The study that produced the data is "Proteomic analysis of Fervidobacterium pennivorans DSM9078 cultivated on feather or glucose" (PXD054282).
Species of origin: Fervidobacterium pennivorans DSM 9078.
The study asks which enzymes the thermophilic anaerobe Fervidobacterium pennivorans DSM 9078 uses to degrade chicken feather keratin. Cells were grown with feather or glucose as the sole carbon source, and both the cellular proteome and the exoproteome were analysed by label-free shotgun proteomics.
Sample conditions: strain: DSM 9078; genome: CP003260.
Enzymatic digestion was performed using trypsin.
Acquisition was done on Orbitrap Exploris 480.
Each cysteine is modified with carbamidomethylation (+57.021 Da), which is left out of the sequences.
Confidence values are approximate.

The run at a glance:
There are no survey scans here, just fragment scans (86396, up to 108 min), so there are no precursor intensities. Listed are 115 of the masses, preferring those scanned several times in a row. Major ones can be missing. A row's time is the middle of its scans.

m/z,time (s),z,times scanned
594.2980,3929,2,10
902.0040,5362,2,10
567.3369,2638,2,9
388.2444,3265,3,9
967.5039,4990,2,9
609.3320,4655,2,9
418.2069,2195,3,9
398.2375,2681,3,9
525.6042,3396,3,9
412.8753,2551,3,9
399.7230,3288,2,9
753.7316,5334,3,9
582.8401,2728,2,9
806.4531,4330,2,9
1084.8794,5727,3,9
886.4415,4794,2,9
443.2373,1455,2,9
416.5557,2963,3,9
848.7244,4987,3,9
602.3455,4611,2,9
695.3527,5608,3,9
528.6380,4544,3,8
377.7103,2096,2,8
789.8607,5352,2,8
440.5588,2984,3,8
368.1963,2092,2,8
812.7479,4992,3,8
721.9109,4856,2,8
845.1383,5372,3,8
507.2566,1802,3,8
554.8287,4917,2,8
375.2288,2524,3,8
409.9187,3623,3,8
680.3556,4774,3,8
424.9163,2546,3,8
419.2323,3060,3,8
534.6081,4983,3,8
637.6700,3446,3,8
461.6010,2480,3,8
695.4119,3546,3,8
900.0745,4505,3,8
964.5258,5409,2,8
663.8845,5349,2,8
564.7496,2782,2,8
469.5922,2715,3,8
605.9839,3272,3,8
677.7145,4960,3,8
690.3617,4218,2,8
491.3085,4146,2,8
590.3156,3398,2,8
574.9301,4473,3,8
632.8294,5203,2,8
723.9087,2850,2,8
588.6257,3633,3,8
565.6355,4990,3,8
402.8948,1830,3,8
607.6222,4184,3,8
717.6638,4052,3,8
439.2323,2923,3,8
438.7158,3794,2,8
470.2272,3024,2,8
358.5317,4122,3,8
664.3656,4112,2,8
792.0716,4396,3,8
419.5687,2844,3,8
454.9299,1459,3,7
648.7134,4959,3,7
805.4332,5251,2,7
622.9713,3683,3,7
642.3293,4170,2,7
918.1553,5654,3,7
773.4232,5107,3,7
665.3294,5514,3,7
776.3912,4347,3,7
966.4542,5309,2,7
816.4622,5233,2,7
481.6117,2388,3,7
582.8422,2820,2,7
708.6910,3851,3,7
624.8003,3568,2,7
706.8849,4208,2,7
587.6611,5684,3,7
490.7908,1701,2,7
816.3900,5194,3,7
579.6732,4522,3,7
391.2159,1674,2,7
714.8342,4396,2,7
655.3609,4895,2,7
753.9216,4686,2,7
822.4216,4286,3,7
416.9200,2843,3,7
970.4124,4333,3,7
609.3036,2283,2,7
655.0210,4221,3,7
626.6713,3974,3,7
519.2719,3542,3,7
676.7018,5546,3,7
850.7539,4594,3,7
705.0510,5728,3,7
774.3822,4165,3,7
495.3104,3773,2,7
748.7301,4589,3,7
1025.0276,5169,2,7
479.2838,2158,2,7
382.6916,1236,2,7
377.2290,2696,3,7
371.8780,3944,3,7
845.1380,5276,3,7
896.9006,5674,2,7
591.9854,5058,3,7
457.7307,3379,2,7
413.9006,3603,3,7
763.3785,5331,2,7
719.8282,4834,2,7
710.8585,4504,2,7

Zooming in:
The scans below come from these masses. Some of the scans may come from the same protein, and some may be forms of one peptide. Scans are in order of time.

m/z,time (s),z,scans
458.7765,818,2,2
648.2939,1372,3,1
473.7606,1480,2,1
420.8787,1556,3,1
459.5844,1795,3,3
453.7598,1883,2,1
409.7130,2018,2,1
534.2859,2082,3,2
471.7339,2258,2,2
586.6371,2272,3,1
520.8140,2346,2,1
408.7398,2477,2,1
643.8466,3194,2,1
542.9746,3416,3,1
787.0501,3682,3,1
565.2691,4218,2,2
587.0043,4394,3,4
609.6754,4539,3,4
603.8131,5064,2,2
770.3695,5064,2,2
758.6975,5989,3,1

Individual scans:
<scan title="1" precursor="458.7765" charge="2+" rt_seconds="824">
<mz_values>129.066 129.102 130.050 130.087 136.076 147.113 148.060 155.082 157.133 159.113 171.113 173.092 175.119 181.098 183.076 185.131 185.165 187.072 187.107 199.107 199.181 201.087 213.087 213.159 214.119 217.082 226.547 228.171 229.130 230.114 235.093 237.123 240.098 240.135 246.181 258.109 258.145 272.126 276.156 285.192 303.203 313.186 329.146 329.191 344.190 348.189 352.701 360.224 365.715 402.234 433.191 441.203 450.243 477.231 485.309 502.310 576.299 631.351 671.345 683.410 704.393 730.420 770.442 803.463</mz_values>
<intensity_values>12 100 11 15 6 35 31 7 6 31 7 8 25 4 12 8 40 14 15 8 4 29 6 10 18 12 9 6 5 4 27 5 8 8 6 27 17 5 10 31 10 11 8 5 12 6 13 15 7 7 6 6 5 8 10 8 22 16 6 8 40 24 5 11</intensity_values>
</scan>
Ions assigned: 147.113 [y1 +K], 348.189 [y3 +NS], 477.231 [y4 +E], 576.299 [y5 +V], 704.393 [y6 +K], 352.701 [y6++], 803.463 [y7 +V], 402.234 [y7++], 213.159 [b2 +IV], 683.410 [b6], 770.442 [b7 +S], 129.102 [y1-H2O], 130.087 [y1-NH3], 230.114 [y4-H2O++], 344.190 [y6-NH3++], 185.165 [a2]
Assignment: IVKVENSK
Match confidence: 0.99

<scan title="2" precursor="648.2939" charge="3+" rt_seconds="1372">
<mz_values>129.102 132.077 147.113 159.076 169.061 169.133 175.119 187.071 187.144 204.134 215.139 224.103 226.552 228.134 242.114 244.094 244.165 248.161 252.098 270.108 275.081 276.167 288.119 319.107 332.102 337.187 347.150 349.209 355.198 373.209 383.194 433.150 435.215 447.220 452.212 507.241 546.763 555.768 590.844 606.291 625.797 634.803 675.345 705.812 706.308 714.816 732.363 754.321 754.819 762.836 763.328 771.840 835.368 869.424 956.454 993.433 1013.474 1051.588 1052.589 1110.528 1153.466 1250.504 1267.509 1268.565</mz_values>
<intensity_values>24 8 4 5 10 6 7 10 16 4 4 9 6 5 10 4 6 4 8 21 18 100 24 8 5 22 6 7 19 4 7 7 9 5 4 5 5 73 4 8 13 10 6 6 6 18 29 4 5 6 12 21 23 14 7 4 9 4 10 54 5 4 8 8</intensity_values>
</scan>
Ions assigned: 175.119 [y1 +R], 276.167 [y2 +T], 675.345 [y6], 732.363 [y7 +G], 869.424 [y8 +H], 435.215 [y8++], 956.454 [y9 +S], 1013.474 [y10 +G], 507.241 [y10++], 1110.528 [y11 +P], 555.768 [y11++], 606.291 [y12++ +T], 634.803 [y13++ +G], 714.816 [y14++ +C], 771.840 [y15++ +N], 187.071 [b2 +EG], 288.119 [b3 +T], 546.763 [y11-H2O++], 625.797 [y13-H2O++], 705.812 [y14-H2O++], 706.308 [y14-NH3++], 762.836 [y15-H2O++], 763.328 [y15-NH3++], 169.061 [b2-H2O], 270.108 [b3-H2O], 383.194 [b4-H2O], 159.076 [a2], 187.144 [internal TI-CO], 215.139 [internal TI], 224.103 [internal PGS-H2O], 228.134 [internal IN], 242.114 [internal PGS], 275.081 [internal NC], 319.107 [internal CGT], 332.102 [internal NCG], 433.150 [internal NCGT]
Assignment: EGTINCGTPGSHGGNLDTR
Match confidence: 0.99

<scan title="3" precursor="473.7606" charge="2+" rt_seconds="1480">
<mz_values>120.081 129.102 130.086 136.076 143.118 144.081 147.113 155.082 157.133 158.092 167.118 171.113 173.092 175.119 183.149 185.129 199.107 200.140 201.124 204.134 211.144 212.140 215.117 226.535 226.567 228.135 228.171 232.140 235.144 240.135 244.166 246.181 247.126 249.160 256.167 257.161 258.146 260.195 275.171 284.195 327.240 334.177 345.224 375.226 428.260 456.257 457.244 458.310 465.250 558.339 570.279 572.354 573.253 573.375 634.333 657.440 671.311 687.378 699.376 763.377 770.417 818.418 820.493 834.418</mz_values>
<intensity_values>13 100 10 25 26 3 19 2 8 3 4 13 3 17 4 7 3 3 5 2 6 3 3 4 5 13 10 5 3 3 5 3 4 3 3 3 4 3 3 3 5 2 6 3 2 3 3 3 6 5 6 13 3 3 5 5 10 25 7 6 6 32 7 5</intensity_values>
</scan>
Ions assigned: 175.119 [y1 +R], 232.140 [y2 +G], 345.224 [y3 +I], 458.310 [y4 +I], 572.354 [y5 +N], 687.378 [y6 +D], 818.418 [y7 +M], 158.092 [y1-NH3], 465.250 [p-NH3++], 284.195 [internal IIG]
Assignment: KMDNIIGR
Match confidence: 0.99

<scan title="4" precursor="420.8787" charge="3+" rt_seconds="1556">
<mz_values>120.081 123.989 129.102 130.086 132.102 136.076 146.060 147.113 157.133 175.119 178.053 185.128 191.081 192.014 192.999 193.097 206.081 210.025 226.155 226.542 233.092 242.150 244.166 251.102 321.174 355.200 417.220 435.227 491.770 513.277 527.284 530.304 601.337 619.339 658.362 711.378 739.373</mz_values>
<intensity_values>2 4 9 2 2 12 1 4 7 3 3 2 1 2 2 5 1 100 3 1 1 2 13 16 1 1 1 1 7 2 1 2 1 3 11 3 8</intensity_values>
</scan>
Ions assigned: 147.113 [y1 +K], 244.166 [y2 +P], 527.284 [y5 +GPE], 435.227 [y8++ +RGE], 491.770 [y9++ +L], 129.102 [y1-H2O], 130.086 [y1-NH3], 226.155 [y2-H2O], 355.200 [y3-H2O], 251.102 [a2], 136.076 [imm Y]
Assignment: DYLRGEGPEPK
Match confidence: 0.99

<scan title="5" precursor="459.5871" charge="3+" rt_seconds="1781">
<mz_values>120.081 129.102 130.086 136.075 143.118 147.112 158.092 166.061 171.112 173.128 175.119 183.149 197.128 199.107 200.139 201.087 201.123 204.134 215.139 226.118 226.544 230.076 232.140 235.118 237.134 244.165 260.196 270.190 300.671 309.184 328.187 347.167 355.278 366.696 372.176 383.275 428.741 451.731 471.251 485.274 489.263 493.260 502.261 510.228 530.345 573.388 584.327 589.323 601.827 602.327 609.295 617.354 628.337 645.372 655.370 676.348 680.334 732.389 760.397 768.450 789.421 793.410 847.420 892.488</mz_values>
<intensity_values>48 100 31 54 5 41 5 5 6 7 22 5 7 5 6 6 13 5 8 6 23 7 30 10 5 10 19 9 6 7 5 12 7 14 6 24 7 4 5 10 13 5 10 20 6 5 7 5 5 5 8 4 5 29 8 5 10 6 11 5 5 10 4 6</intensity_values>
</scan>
Ions assigned: 147.112 [y1 +K], 260.196 [y2 +I], 489.263 [y4 +DN], 617.354 [y5 +K], 309.184 [y5++], 732.389 [y6 +D], 366.696 [y6++], 847.420 [y7 +D], 270.190 [b2 +RI], 383.275 [b3 +I], 530.345 [b4 +F], 645.372 [b5 +D], 760.397 [b6 +D], 502.261 [b8++ +KD], 129.102 [y1-H2O], 130.086 [y1-NH3], 471.251 [y4-H2O], 300.671 [y5-NH3++], 601.827 [y10-H2O++], 628.337 [b5-NH3], 493.260 [b8-H2O++], 355.278 [a3], 120.081 [imm F], 602.327 [y10-H2O++ iso1]
Assignment: RIIFDDKDNIK
Match confidence: 0.98
Probably co-isolated: IPHHVLAVYDGR [z=3] - 175.119 [y1], 232.140 [y2], 347.167 [y3], 510.228 [y4], 584.327 [b5], 609.295 [y5], 680.334 [y6], 768.450 [b7], 892.488 [y8]

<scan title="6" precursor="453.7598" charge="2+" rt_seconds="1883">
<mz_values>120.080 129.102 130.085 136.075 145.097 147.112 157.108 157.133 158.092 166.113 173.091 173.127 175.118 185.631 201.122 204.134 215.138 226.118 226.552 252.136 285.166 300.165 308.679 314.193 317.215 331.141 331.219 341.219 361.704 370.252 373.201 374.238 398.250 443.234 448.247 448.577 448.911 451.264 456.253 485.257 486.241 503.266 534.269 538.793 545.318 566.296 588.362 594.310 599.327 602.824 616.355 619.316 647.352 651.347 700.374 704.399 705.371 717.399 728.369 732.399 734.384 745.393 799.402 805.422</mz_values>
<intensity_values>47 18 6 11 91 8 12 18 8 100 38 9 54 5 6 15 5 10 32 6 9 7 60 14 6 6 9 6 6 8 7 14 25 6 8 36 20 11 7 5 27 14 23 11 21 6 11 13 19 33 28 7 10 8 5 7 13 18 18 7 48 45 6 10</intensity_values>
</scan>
Ions assigned: 175.118 [y1 +R], 451.264 [y3 +YL], 566.296 [y4 +D], 456.253 [b4], 619.316 [b5 +Y], 732.399 [b6 +L], 157.108 [y1-H2O], 158.092 [y1-NH3], 157.133 [a2], 136.075 [imm Y]
Assignment: AIRDYLR
Match confidence: 0.90
Probably co-isolated: TASLCGLGK [z=2] - 147.112 [y1], 173.091 [b2], 204.134 [y2], 317.215 [y3], 374.238 [y4], 534.269 [y5], 647.352 [y6], 734.384 [y7], 805.422 [y8]

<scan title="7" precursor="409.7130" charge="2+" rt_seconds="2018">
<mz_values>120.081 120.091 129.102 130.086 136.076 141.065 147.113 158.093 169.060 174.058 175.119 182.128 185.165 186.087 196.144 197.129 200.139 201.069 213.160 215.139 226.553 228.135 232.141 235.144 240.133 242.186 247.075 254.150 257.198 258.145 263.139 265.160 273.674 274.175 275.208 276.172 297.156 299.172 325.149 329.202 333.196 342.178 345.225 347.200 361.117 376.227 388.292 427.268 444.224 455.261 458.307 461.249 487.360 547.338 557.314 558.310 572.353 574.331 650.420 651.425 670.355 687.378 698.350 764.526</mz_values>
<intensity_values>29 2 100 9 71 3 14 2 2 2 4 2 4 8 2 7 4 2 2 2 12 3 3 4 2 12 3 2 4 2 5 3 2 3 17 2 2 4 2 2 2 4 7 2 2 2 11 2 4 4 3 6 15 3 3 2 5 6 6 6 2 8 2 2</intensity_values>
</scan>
Relative to scan 3, this peptide measures about 128.10 Da lighter. The peaks in common include scan 3's y1, y2, y3, y4, y5 and y6.
Ions assigned: 175.119 [y1 +R], 232.141 [y2 +G], 345.225 [y3 +I], 458.307 [y4 +I], 572.353 [y5 +N], 687.378 [y6 +D], 247.075 [b2 +MD], 361.117 [b3 +N], 158.093 [y1-NH3], 670.355 [y6-NH3]
Assignment: MDNIIGR
Match confidence: 0.90
Probably co-isolated: FKANIYVLKK [z=3] - 147.113 [y1], 275.208 [y2], 276.172 [b2], 388.292 [y3], 461.249 [b4], 487.360 [y4], 574.331 [b5], 650.420 [y5]

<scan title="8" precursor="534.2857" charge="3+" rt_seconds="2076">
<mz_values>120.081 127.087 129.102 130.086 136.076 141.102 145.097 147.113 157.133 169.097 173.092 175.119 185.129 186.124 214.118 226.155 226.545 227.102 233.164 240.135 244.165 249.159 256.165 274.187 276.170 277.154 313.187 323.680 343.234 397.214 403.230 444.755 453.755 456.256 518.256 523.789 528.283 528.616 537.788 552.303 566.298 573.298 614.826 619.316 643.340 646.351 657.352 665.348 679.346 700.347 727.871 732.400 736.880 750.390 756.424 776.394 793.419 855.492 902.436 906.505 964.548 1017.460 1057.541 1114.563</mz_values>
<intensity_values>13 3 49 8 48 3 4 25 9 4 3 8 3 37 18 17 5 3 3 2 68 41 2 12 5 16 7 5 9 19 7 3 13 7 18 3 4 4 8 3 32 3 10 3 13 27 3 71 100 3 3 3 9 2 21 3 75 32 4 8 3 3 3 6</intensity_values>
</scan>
Against scan 6, this peptide measures about 694.33 Da heavier. The peaks in common include that scan's b4, b5 and b6.
Ions assigned: 147.113 [y1 +K], 244.165 [y2 +P], 573.298 [y10++], 185.129 [b2 +AI], 456.256 [b4 +RD], 619.316 [b5 +Y], 732.400 [b6 +L], 444.755 [b7++ +R], 537.788 [b9++ +GE], 566.298 [b10++ +G], 614.826 [b11++ +P], 679.346 [b12++ +E], 727.871 [b13++ +P], 129.102 [y1-H2O], 130.086 [y1-NH3], 226.155 [y2-H2O], 700.347 [y12-NH3++], 1057.541 [b9-NH3], 1114.563 [b10-NH3], 157.133 [a2], 528.283 [p-H2O+++], 528.616 [p-NH3+++], 136.076 [imm Y]
Assignment: AIRDYLRGEGPEPK
Match confidence: 0.99

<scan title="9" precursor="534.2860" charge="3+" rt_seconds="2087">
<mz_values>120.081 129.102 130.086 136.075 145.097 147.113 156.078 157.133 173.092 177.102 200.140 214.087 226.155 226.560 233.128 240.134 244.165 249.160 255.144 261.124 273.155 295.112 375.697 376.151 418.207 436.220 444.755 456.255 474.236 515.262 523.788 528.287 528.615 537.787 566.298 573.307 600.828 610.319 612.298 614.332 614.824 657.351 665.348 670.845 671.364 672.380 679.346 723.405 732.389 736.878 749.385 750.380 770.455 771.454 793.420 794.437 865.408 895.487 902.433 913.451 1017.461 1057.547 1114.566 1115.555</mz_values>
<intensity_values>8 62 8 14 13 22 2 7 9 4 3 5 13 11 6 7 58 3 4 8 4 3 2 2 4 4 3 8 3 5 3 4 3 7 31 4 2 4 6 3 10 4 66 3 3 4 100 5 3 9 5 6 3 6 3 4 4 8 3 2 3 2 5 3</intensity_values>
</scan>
The same precursor as scan 8 and at about the same time. Recurring here: scan 8's b4, b7++, b9++, b10++, b11++, b12++, y1 and y2.
Ions assigned: 147.113 [y1 +K], 244.165 [y2 +P], 456.255 [b4], 444.755 [b7++ +YLR], 537.787 [b9++ +GE], 566.298 [b10++ +G], 614.824 [b11++ +P], 679.346 [b12++ +E], 129.102 [y1-H2O], 130.086 [y1-NH3], 226.155 [y2-H2O], 1057.547 [b9-NH3], 1114.566 [b10-NH3], 157.133 [a2], 528.287 [p-H2O+++], 528.615 [p-NH3+++], 136.075 [imm Y]
Assignment: AIRDYLRGEGPEPK
Match confidence: 0.99

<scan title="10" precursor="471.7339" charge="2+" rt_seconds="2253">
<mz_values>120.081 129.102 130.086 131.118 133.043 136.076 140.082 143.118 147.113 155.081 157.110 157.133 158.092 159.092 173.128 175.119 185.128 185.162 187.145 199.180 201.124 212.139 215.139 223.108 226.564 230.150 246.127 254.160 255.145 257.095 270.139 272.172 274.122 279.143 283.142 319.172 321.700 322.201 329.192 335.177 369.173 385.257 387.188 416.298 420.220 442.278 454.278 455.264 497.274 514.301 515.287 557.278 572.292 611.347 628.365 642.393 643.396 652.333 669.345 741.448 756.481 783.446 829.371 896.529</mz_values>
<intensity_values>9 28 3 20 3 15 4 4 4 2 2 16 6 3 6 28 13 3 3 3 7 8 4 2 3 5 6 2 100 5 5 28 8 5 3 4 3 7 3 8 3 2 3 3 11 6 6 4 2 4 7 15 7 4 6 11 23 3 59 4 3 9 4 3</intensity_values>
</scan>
Ions assigned: 175.119 [y1 +R], 272.172 [y2 +P], 329.192 [y3 +G], 572.292 [y5 +GW], 669.345 [y6 +P], 335.177 [y6++], 829.371 [y7 +C], 274.122 [b2 +IC], 158.092 [y1-NH3], 254.160 [y2-H2O], 255.145 [y2-NH3], 246.127 [a2], 155.081 [internal PG], 133.043 [imm C(cam)], 159.092 [imm W]
Assignment: ICPGWGPR
Match confidence: 0.99
Probably co-isolated: KGDITILIHTGSR [z=3] - 319.172 [y3], 420.220 [y4], 557.278 [y5], 628.365 [b6], 741.448 [b7], 783.446 [y7], 896.529 [y8]

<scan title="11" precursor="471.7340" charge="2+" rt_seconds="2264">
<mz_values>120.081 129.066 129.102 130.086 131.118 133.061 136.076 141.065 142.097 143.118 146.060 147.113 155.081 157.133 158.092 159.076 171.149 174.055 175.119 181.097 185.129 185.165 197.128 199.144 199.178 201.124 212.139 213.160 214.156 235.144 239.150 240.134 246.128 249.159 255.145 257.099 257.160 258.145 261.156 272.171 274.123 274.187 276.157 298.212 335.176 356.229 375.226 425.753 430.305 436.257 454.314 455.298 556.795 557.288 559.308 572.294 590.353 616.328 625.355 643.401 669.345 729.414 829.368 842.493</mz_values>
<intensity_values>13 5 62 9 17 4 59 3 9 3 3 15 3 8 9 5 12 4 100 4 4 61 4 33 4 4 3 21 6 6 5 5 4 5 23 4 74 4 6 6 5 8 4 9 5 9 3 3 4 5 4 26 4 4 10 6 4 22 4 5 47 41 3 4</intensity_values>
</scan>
Same precursor as scan 10 and at about the same time. The peaks in common include scan 10's b2, y1, y2, y5, y6, y6++ and y7.
Ions assigned: 175.119 [y1 +R], 272.171 [y2 +P], 572.294 [y5 +GWG], 669.345 [y6 +P], 335.176 [y6++], 829.368 [y7 +C], 274.123 [b2 +IC], 158.092 [y1-NH3], 255.145 [y2-NH3], 246.128 [a2]
Assignment: ICPGWGPR
Match confidence: 0.98
Probably co-isolated: VILGPSVEK [z=2] - 147.113 [y1], 213.160 [b2], 276.157 [y2], 375.226 [y3], 559.308 [y5], 616.328 [y6], 729.414 [y7], 842.493 [y8]

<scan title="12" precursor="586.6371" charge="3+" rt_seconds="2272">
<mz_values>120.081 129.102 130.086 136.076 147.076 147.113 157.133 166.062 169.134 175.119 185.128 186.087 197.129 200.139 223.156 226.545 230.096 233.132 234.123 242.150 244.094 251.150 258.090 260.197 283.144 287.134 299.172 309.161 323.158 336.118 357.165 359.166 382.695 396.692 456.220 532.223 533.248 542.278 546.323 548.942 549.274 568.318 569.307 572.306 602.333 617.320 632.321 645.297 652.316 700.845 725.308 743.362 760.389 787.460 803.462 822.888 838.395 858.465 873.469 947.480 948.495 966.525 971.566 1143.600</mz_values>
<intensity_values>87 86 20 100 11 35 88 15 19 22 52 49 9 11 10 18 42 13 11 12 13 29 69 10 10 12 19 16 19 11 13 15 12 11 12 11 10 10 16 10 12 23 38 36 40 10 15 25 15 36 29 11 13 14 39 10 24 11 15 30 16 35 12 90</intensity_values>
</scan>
Ions assigned: 147.113 [y1 +K], 260.197 [y2 +L], 546.323 [y5 +SQA], 803.462 [y8 +GTV], 966.525 [y9 +Y], 548.942 [y14+++], 251.150 [b2 +LH], 323.158 [b5++ +EQH], 396.692 [b6++ +F], 129.102 [y1-H2O], 130.086 [y1-NH3], 617.320 [y11-NH3++], 223.156 [a2], 287.134 [internal SQA], 532.223 [internal HEQH], 120.081 [imm F], 136.076 [imm Y], 549.274 [y14+++ iso1]
Assignment: LHEQHFYGTVSQALK
Match confidence: 0.99

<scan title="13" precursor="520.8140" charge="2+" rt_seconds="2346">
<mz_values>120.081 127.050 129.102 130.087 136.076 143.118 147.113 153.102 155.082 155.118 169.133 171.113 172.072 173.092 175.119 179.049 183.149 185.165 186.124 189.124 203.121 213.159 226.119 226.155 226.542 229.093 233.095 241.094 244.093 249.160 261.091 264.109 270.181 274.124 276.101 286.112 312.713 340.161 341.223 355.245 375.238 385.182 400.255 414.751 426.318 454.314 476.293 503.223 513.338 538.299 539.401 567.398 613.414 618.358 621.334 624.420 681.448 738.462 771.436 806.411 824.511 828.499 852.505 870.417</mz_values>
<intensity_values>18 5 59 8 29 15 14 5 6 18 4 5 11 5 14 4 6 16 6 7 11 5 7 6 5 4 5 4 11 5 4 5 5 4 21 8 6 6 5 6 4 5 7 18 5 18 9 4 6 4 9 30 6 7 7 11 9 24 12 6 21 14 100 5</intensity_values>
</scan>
Ions assigned: 189.124 [y2 +VA], 355.245 [b3 +RVV], 454.314 [b4 +V], 567.398 [b5 +I], 624.420 [b6 +G], 312.713 [b6++], 341.223 [b7++ +G], 738.462 [b8 +G], 852.505 [b9 +N], 476.293 [b10++ +V], 171.113 [y2-H2O], 426.318 [a4], 539.401 [a5], 824.511 [a9], 172.072 [internal GGG], 229.093 [internal GGN], 270.181 [internal VIG], 286.112 [internal GGGN]
Assignment: RVVVIGGGNVA
Match confidence: 0.99

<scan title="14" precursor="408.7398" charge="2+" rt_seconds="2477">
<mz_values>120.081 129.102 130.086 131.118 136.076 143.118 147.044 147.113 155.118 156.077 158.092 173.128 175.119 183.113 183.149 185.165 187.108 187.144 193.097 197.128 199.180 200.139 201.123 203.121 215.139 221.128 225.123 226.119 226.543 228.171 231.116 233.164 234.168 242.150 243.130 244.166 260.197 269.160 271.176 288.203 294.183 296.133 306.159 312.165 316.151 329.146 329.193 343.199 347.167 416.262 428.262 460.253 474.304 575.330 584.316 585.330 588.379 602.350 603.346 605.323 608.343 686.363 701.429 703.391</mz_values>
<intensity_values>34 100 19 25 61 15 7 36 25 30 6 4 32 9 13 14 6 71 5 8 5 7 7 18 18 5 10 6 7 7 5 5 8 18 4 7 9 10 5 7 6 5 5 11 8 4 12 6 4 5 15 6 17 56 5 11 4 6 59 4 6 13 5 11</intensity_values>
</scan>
Ions assigned: 175.119 [y1 +R], 329.193 [y3 +GP], 428.262 [y4 +V], 575.330 [y5 +F], 703.391 [y6 +Q], 242.150 [b2 +LQ], 158.092 [y1-NH3], 312.165 [y3-NH3], 686.363 [y6-NH3], 225.123 [b2-NH3], 120.081 [imm F]
Assignment: LQFVGPR
Match confidence: 0.98

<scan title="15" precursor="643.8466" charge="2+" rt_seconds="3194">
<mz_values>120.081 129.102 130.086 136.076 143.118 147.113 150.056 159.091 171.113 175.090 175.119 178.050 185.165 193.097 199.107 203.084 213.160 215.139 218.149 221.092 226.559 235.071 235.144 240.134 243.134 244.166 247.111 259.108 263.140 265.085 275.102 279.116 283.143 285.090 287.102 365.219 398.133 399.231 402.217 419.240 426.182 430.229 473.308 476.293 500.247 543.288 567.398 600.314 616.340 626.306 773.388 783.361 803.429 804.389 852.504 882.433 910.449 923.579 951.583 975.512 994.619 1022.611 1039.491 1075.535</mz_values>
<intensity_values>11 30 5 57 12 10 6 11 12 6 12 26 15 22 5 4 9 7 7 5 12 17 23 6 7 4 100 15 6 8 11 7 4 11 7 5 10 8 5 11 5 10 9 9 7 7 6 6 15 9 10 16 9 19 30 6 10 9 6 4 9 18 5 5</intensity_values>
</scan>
Against scan 13, the neutral mass is about 246.07 Da heavier. Recurring here: scan 13's b5, b9 and b10++.
Ions assigned: 265.085 [y2 +MD], 567.398 [b5], 852.504 [b9], 951.583 [b10 +V], 476.293 [b10++], 1022.611 [b11 +A], 923.579 [a10], 994.619 [a11]
Assignment: RVVVIGGGNVAMD
Match confidence: 0.55

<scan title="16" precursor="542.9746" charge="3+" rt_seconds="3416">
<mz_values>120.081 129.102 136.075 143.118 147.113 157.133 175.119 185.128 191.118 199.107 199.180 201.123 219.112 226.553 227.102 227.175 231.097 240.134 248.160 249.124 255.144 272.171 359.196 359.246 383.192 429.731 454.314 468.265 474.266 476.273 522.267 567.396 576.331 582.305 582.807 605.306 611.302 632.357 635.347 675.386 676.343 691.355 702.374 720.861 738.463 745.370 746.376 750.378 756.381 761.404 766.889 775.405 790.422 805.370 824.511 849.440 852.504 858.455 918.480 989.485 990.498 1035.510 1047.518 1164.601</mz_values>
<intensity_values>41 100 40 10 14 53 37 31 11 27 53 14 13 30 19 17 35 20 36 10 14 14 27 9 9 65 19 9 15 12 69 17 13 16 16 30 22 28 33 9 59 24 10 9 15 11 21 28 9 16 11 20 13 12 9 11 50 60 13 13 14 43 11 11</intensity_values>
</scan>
Against scan 13, this peptide measures about 586.29 Da heavier. The peaks in common include that scan's b4, b5, b8 and b9. Shifted by that mass: that scan's y2 to 775.405 (y7 here).
Ions assigned: 175.119 [y1 +R], 474.266 [y4 +DIA], 605.306 [y5 +M], 676.343 [y6 +A], 775.405 [y7 +V], 454.314 [b4], 567.396 [b5 +I], 738.463 [b8 +GGG], 852.504 [b9 +N], 120.081 [b2-NH3++], 824.511 [a9]
Assignment: RVVVIGGGNVAMDIAR
Match confidence: 0.99
Probably co-isolated: LAFEKGEVDIYSPR [z=3] - 185.128 [b2], 272.171 [y2], 522.267 [y4], 635.347 [y5], 750.378 [y6], 849.440 [y7], 1035.510 [y9]

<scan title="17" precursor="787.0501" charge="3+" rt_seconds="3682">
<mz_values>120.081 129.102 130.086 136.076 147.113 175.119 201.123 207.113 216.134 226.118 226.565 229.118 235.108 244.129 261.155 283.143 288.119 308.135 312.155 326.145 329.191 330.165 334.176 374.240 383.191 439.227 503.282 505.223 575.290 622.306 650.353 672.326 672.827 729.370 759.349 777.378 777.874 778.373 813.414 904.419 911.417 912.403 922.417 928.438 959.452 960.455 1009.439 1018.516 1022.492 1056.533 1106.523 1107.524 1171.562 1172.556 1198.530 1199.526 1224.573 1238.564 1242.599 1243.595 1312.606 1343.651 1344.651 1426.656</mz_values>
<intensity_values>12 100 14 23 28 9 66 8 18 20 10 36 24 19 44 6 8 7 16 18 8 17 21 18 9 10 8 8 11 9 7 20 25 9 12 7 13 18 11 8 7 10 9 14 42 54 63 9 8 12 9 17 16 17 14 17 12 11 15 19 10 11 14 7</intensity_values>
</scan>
Ions assigned: 175.119 [y1 +R], 283.143 [y4++ +FNE], 1009.439 [y8], 505.223 [y8++], 1224.573 [y10 +SK], 904.419 [y15++], 326.145 [b3 +TSH], 439.227 [b4 +L], 1022.492 [b9], 308.135 [b3-H2O], 120.081 [imm F], 136.076 [imm Y]
Assignment: TSHLLSYYGISKPMESFNER
Match confidence: 0.90
Probably co-isolated: YAVMFPTADGSAANR [z=2] - 235.108 [b2], 334.176 [b3], 575.290 [y6], 959.452 [y10], 1106.523 [y11]

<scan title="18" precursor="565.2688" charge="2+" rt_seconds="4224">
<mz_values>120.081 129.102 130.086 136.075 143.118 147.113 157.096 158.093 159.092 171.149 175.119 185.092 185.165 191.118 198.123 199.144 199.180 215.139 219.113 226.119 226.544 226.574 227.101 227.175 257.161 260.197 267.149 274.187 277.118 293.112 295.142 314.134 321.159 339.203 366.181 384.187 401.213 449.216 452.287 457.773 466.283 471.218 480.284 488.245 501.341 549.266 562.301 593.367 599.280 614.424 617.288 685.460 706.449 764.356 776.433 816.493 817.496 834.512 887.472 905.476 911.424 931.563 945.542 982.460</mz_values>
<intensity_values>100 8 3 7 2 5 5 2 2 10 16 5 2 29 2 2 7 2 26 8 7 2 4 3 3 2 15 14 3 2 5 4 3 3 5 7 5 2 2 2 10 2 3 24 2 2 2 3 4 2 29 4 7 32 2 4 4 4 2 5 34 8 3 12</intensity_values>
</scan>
Ions assigned: 175.119 [y1 +R], 401.213 [y3 +PE], 488.245 [y4 +S], 617.288 [y5 +E], 764.356 [y6 +F], 911.424 [y7 +F], 982.460 [y8 +A], 219.113 [b2 +FA], 366.181 [b3 +F], 158.093 [y1-NH3], 384.187 [y3-NH3], 471.218 [y4-NH3], 599.280 [y5-H2O], 191.118 [a2], 157.096 [internal SP-CO], 185.092 [internal SP], 227.101 [internal PE], 267.149 [internal FF-CO], 277.118 [internal FE], 295.142 [internal FF], 314.134 [internal ESP], 120.081 [imm F]
Assignment: FAFFESPER
Match confidence: 0.99
Probably co-isolated: VVPQIIYGLK [z=2] - 147.113 [y1], 199.144 [b2], 260.197 [y2], 480.284 [y4], 593.367 [y5], 706.449 [y6], 834.512 [y7], 931.563 [y8]

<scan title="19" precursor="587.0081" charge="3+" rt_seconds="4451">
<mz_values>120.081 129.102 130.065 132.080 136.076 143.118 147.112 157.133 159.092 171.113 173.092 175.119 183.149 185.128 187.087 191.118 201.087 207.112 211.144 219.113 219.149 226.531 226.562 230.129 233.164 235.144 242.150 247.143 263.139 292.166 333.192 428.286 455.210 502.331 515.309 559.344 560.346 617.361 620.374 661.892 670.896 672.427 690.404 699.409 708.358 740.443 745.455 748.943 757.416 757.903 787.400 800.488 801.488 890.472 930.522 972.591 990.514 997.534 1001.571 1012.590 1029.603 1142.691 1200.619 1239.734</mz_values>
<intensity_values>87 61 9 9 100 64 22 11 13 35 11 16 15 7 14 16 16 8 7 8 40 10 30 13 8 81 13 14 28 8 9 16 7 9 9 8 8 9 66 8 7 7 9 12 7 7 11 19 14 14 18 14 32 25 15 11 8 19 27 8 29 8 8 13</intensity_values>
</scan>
Ions assigned: 175.119 [y1 +R], 502.331 [y4 +ITL], 617.361 [y5 +D], 745.455 [y6 +K], 972.591 [y8 +NL], 1029.603 [y9 +G], 515.309 [y9++], 1142.691 [y10 +I], 1239.734 [y11 +P], 620.374 [y11++], 670.896 [y12++ +T], 699.409 [y13++ +G], 748.943 [y14++ +V], 263.139 [b2 +YV], 661.892 [y12-H2O++], 690.404 [y13-H2O++], 997.534 [b10-NH3], 235.144 [a2], 136.076 [imm Y]
Assignment: YVVGTPIGNLKDITLR
Match confidence: 0.99

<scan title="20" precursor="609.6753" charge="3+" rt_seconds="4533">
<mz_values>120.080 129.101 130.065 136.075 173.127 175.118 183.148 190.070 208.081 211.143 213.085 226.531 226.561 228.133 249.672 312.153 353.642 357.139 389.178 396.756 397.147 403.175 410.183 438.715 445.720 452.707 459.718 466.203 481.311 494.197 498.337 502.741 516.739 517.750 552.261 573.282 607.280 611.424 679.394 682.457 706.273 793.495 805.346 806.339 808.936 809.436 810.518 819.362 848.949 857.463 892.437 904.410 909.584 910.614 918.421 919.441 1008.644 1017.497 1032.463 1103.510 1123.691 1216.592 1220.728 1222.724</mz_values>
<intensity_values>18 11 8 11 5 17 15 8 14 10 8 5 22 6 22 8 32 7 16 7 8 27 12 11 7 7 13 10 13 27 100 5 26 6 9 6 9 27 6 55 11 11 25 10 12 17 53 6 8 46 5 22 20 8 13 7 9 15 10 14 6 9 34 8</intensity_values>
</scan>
Ions assigned: 175.118 [y1 +R], 498.337 [y4 +PLL], 249.672 [y4++], 611.424 [y5 +L], 682.457 [y6 +A], 810.518 [y7 +Q], 909.584 [y8 +V], 1008.644 [y9 +V], 1123.691 [y10 +D], 1220.728 [y11 +P], 679.394 [y12++ +H], 808.936 [y15++ +GSD], 857.463 [y16++ +P], 211.143 [b2 +IP], 607.280 [b6], 819.362 [b8 +PD], 410.183 [b8++], 918.421 [b9 +V], 459.718 [b9++], 1017.497 [b10 +V], 573.282 [b11++ +Q], 1216.592 [b12 +A], 481.311 [y4-NH3], 793.495 [y7-NH3], 848.949 [y16-NH3++], 183.148 [a2], 213.085 [internal PD], 228.133 [internal VQ], 312.153 [internal PDV], 357.139 [internal PGSD], 397.147 [internal GSDH], 494.197 [internal PGSDH], 809.436 [y15++ iso1]
Assignment: IPGSDHPDVVQALPLLR
Match confidence: 0.99

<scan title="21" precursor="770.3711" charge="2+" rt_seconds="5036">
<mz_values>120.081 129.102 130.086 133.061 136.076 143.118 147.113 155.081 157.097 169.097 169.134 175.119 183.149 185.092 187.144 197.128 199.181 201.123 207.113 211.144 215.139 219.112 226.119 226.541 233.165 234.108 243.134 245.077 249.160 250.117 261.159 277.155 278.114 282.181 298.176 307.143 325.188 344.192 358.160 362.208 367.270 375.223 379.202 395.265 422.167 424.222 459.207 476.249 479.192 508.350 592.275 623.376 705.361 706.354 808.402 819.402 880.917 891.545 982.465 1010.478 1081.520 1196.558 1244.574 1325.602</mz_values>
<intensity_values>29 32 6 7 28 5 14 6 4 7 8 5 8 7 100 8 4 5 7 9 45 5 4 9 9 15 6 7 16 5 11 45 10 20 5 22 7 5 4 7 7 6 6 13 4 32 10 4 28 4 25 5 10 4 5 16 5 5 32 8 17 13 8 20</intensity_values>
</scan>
Ions assigned: 147.113 [y1 +K], 307.143 [y2 +C], 422.167 [y3 +D], 479.192 [y4 +G], 592.275 [y5 +L], 705.361 [y6 +I], 819.402 [y7 +N], 982.465 [y8 +Y], 1196.558 [y10 +DV], 1325.602 [y11 +E], 215.139 [b2 +TL], 459.207 [b4 +ED], 129.102 [y1-H2O], 130.086 [y1-NH3], 197.128 [b2-H2O], 187.144 [a2], 243.134 [internal LE], 245.077 [internal ED], 250.117 [internal YN-CO], 278.114 [internal YN], 358.160 [internal LED], 136.076 [imm Y]
Assignment: TLEDVYNILGDCK
Match confidence: 0.99

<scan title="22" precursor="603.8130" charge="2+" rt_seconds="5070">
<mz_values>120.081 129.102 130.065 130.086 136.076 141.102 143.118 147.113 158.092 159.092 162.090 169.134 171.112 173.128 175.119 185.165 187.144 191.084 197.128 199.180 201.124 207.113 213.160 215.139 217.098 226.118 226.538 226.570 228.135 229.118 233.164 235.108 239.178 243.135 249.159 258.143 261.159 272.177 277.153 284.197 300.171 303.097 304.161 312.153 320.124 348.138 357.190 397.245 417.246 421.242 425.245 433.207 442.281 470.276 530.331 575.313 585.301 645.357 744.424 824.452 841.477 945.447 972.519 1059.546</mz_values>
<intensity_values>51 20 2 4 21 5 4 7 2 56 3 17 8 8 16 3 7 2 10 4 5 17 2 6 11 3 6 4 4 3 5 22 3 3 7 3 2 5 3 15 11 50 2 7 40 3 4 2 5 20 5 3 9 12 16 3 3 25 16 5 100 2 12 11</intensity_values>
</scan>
Ions assigned: 175.119 [y1 +R], 304.161 [y2 +E], 417.246 [y3 +L], 530.331 [y4 +I], 645.357 [y5 +D], 744.424 [y6 +V], 841.477 [y7 +P], 421.242 [y7++], 972.519 [y8 +M], 1059.546 [y9 +S], 235.108 [b2 +FS], 158.092 [y1-NH3], 824.452 [y7-NH3], 217.098 [b2-H2O], 348.138 [b3-H2O], 207.113 [a2], 169.134 [internal PV-CO], 197.128 [internal PV], 201.124 [internal DI-CO], 215.139 [internal LE-CO], 229.118 [internal DI], 243.135 [internal LE], 312.153 [internal PVD], 120.081 [imm F]
Assignment: FSMPVDILER
Match confidence: 0.99

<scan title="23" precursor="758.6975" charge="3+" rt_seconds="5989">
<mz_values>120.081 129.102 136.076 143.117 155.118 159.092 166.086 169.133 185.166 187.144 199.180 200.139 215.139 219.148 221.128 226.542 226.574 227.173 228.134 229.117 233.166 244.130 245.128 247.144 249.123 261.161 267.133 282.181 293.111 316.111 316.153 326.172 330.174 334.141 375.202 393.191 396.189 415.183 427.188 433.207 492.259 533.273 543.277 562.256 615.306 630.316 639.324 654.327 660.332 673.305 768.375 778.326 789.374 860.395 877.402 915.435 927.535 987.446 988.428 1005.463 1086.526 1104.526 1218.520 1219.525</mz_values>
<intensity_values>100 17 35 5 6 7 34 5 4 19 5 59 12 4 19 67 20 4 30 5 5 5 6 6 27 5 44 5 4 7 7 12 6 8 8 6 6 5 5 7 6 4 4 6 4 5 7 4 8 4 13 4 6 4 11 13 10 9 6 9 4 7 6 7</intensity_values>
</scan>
Ions assigned: 393.191 [y3 +MSR], 492.259 [y4 +V], 639.324 [y5 +F], 768.375 [y6 +E], 915.435 [y7 +F], 1218.520 [y10 +GDM], 215.139 [b2 +TL], 187.144 [a2], 228.134 [internal AVG], 316.111 [internal DEA], 415.183 [internal DEAV], 120.081 [imm F], 1219.525 [y10 iso1]
Assignment: TLDEAVKEAVGDMFEFVMSR
Match confidence: 0.90

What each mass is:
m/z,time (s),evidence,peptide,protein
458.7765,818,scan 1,IVKVENSK,Acetamidase/formamidase (H9UBG0)
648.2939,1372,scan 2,EGTINCGTPGSHGGNLDTR,Acetamidase/formamidase (H9UBG0)
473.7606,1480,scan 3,KMDNIIGR,rsmI
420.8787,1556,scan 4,DYLRGEGPEPK,NADPH-dependent glutamate synthase beta chain-like oxidoreductase (H9UEW4)
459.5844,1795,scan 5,RIIFDDKDNIK,NADPH-dependent glutamate synthase beta chain-like oxidoreductase (H9UEW4)
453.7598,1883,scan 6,AIRDYLR,NADPH-dependent glutamate synthase beta chain-like oxidoreductase (H9UEW4)
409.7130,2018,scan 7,MDNIIGR,rsmI
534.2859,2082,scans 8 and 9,AIRDYLRGEGPEPK,NADPH-dependent glutamate synthase beta chain-like oxidoreductase (H9UEW4)
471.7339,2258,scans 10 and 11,ICPGWGPR,NADPH-dependent glutamate synthase beta chain-like oxidoreductase (H9UEW4)
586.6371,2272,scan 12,LHEQHFYGTVSQALK,rsmI
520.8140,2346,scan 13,RVVVIGGGNVA,NADPH-dependent glutamate synthase beta chain-like oxidoreductase (H9UEW4)
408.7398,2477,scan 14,LQFVGPR,NADPH-dependent glutamate synthase beta chain-like oxidoreductase (H9UEW4)
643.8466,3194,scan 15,RVVVIGGGNVAMD (uncertain),"NADPH-dependent glutamate synthase beta chain-like oxidoreductase (H9UEW4), if the peptide is right"
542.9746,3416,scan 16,RVVVIGGGNVAMDIAR,NADPH-dependent glutamate synthase beta chain-like oxidoreductase (H9UEW4)
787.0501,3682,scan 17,TSHLLSYYGISKPMESFNER,rsmI
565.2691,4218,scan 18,FAFFESPER,rsmI
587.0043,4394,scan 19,YVVGTPIGNLKDITLR,rsmI
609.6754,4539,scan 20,IPGSDHPDVVQALPLLR,NADPH-dependent glutamate synthase beta chain-like oxidoreductase (H9UEW4)
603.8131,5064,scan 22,FSMPVDILER,Acetamidase/formamidase (H9UBG0)
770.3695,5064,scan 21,TLEDVYNILGDCK,rsmI
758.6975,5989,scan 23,TLDEAVKEAVGDMFEFVMSR,Acetamidase/formamidase (H9UBG0)

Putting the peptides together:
- Scans 1, 2, 22 and 23: 4 peptides of Acetamidase/formamidase (Ferpe_0733, H9UBG0). These scans cover residues 112-119, 142-160, 235-254 and 286-295 of its 300 residues.
- Scans 3, 7, 12, 17, 18, 19 and 21: 7 peptides of Ribosomal RNA small subunit methyltransferase I (rsmI, H9UE62). These scans cover residues 11-26, 45-64, 69-76, 163-171, 175-187 and 197-211 of its 245 residues.
- Scans 4, 5, 6, 8, 9, 10, 11, 13, 14, 16 and 20: 9 peptides of NADPH-dependent glutamate synthase beta chain-like oxidoreductase (Ferpe_2010, H9UEW4). These scans cover residues 404-434, 438-453, 497-515 and 570-576 of its 624 residues. Scan 15 may belong here too.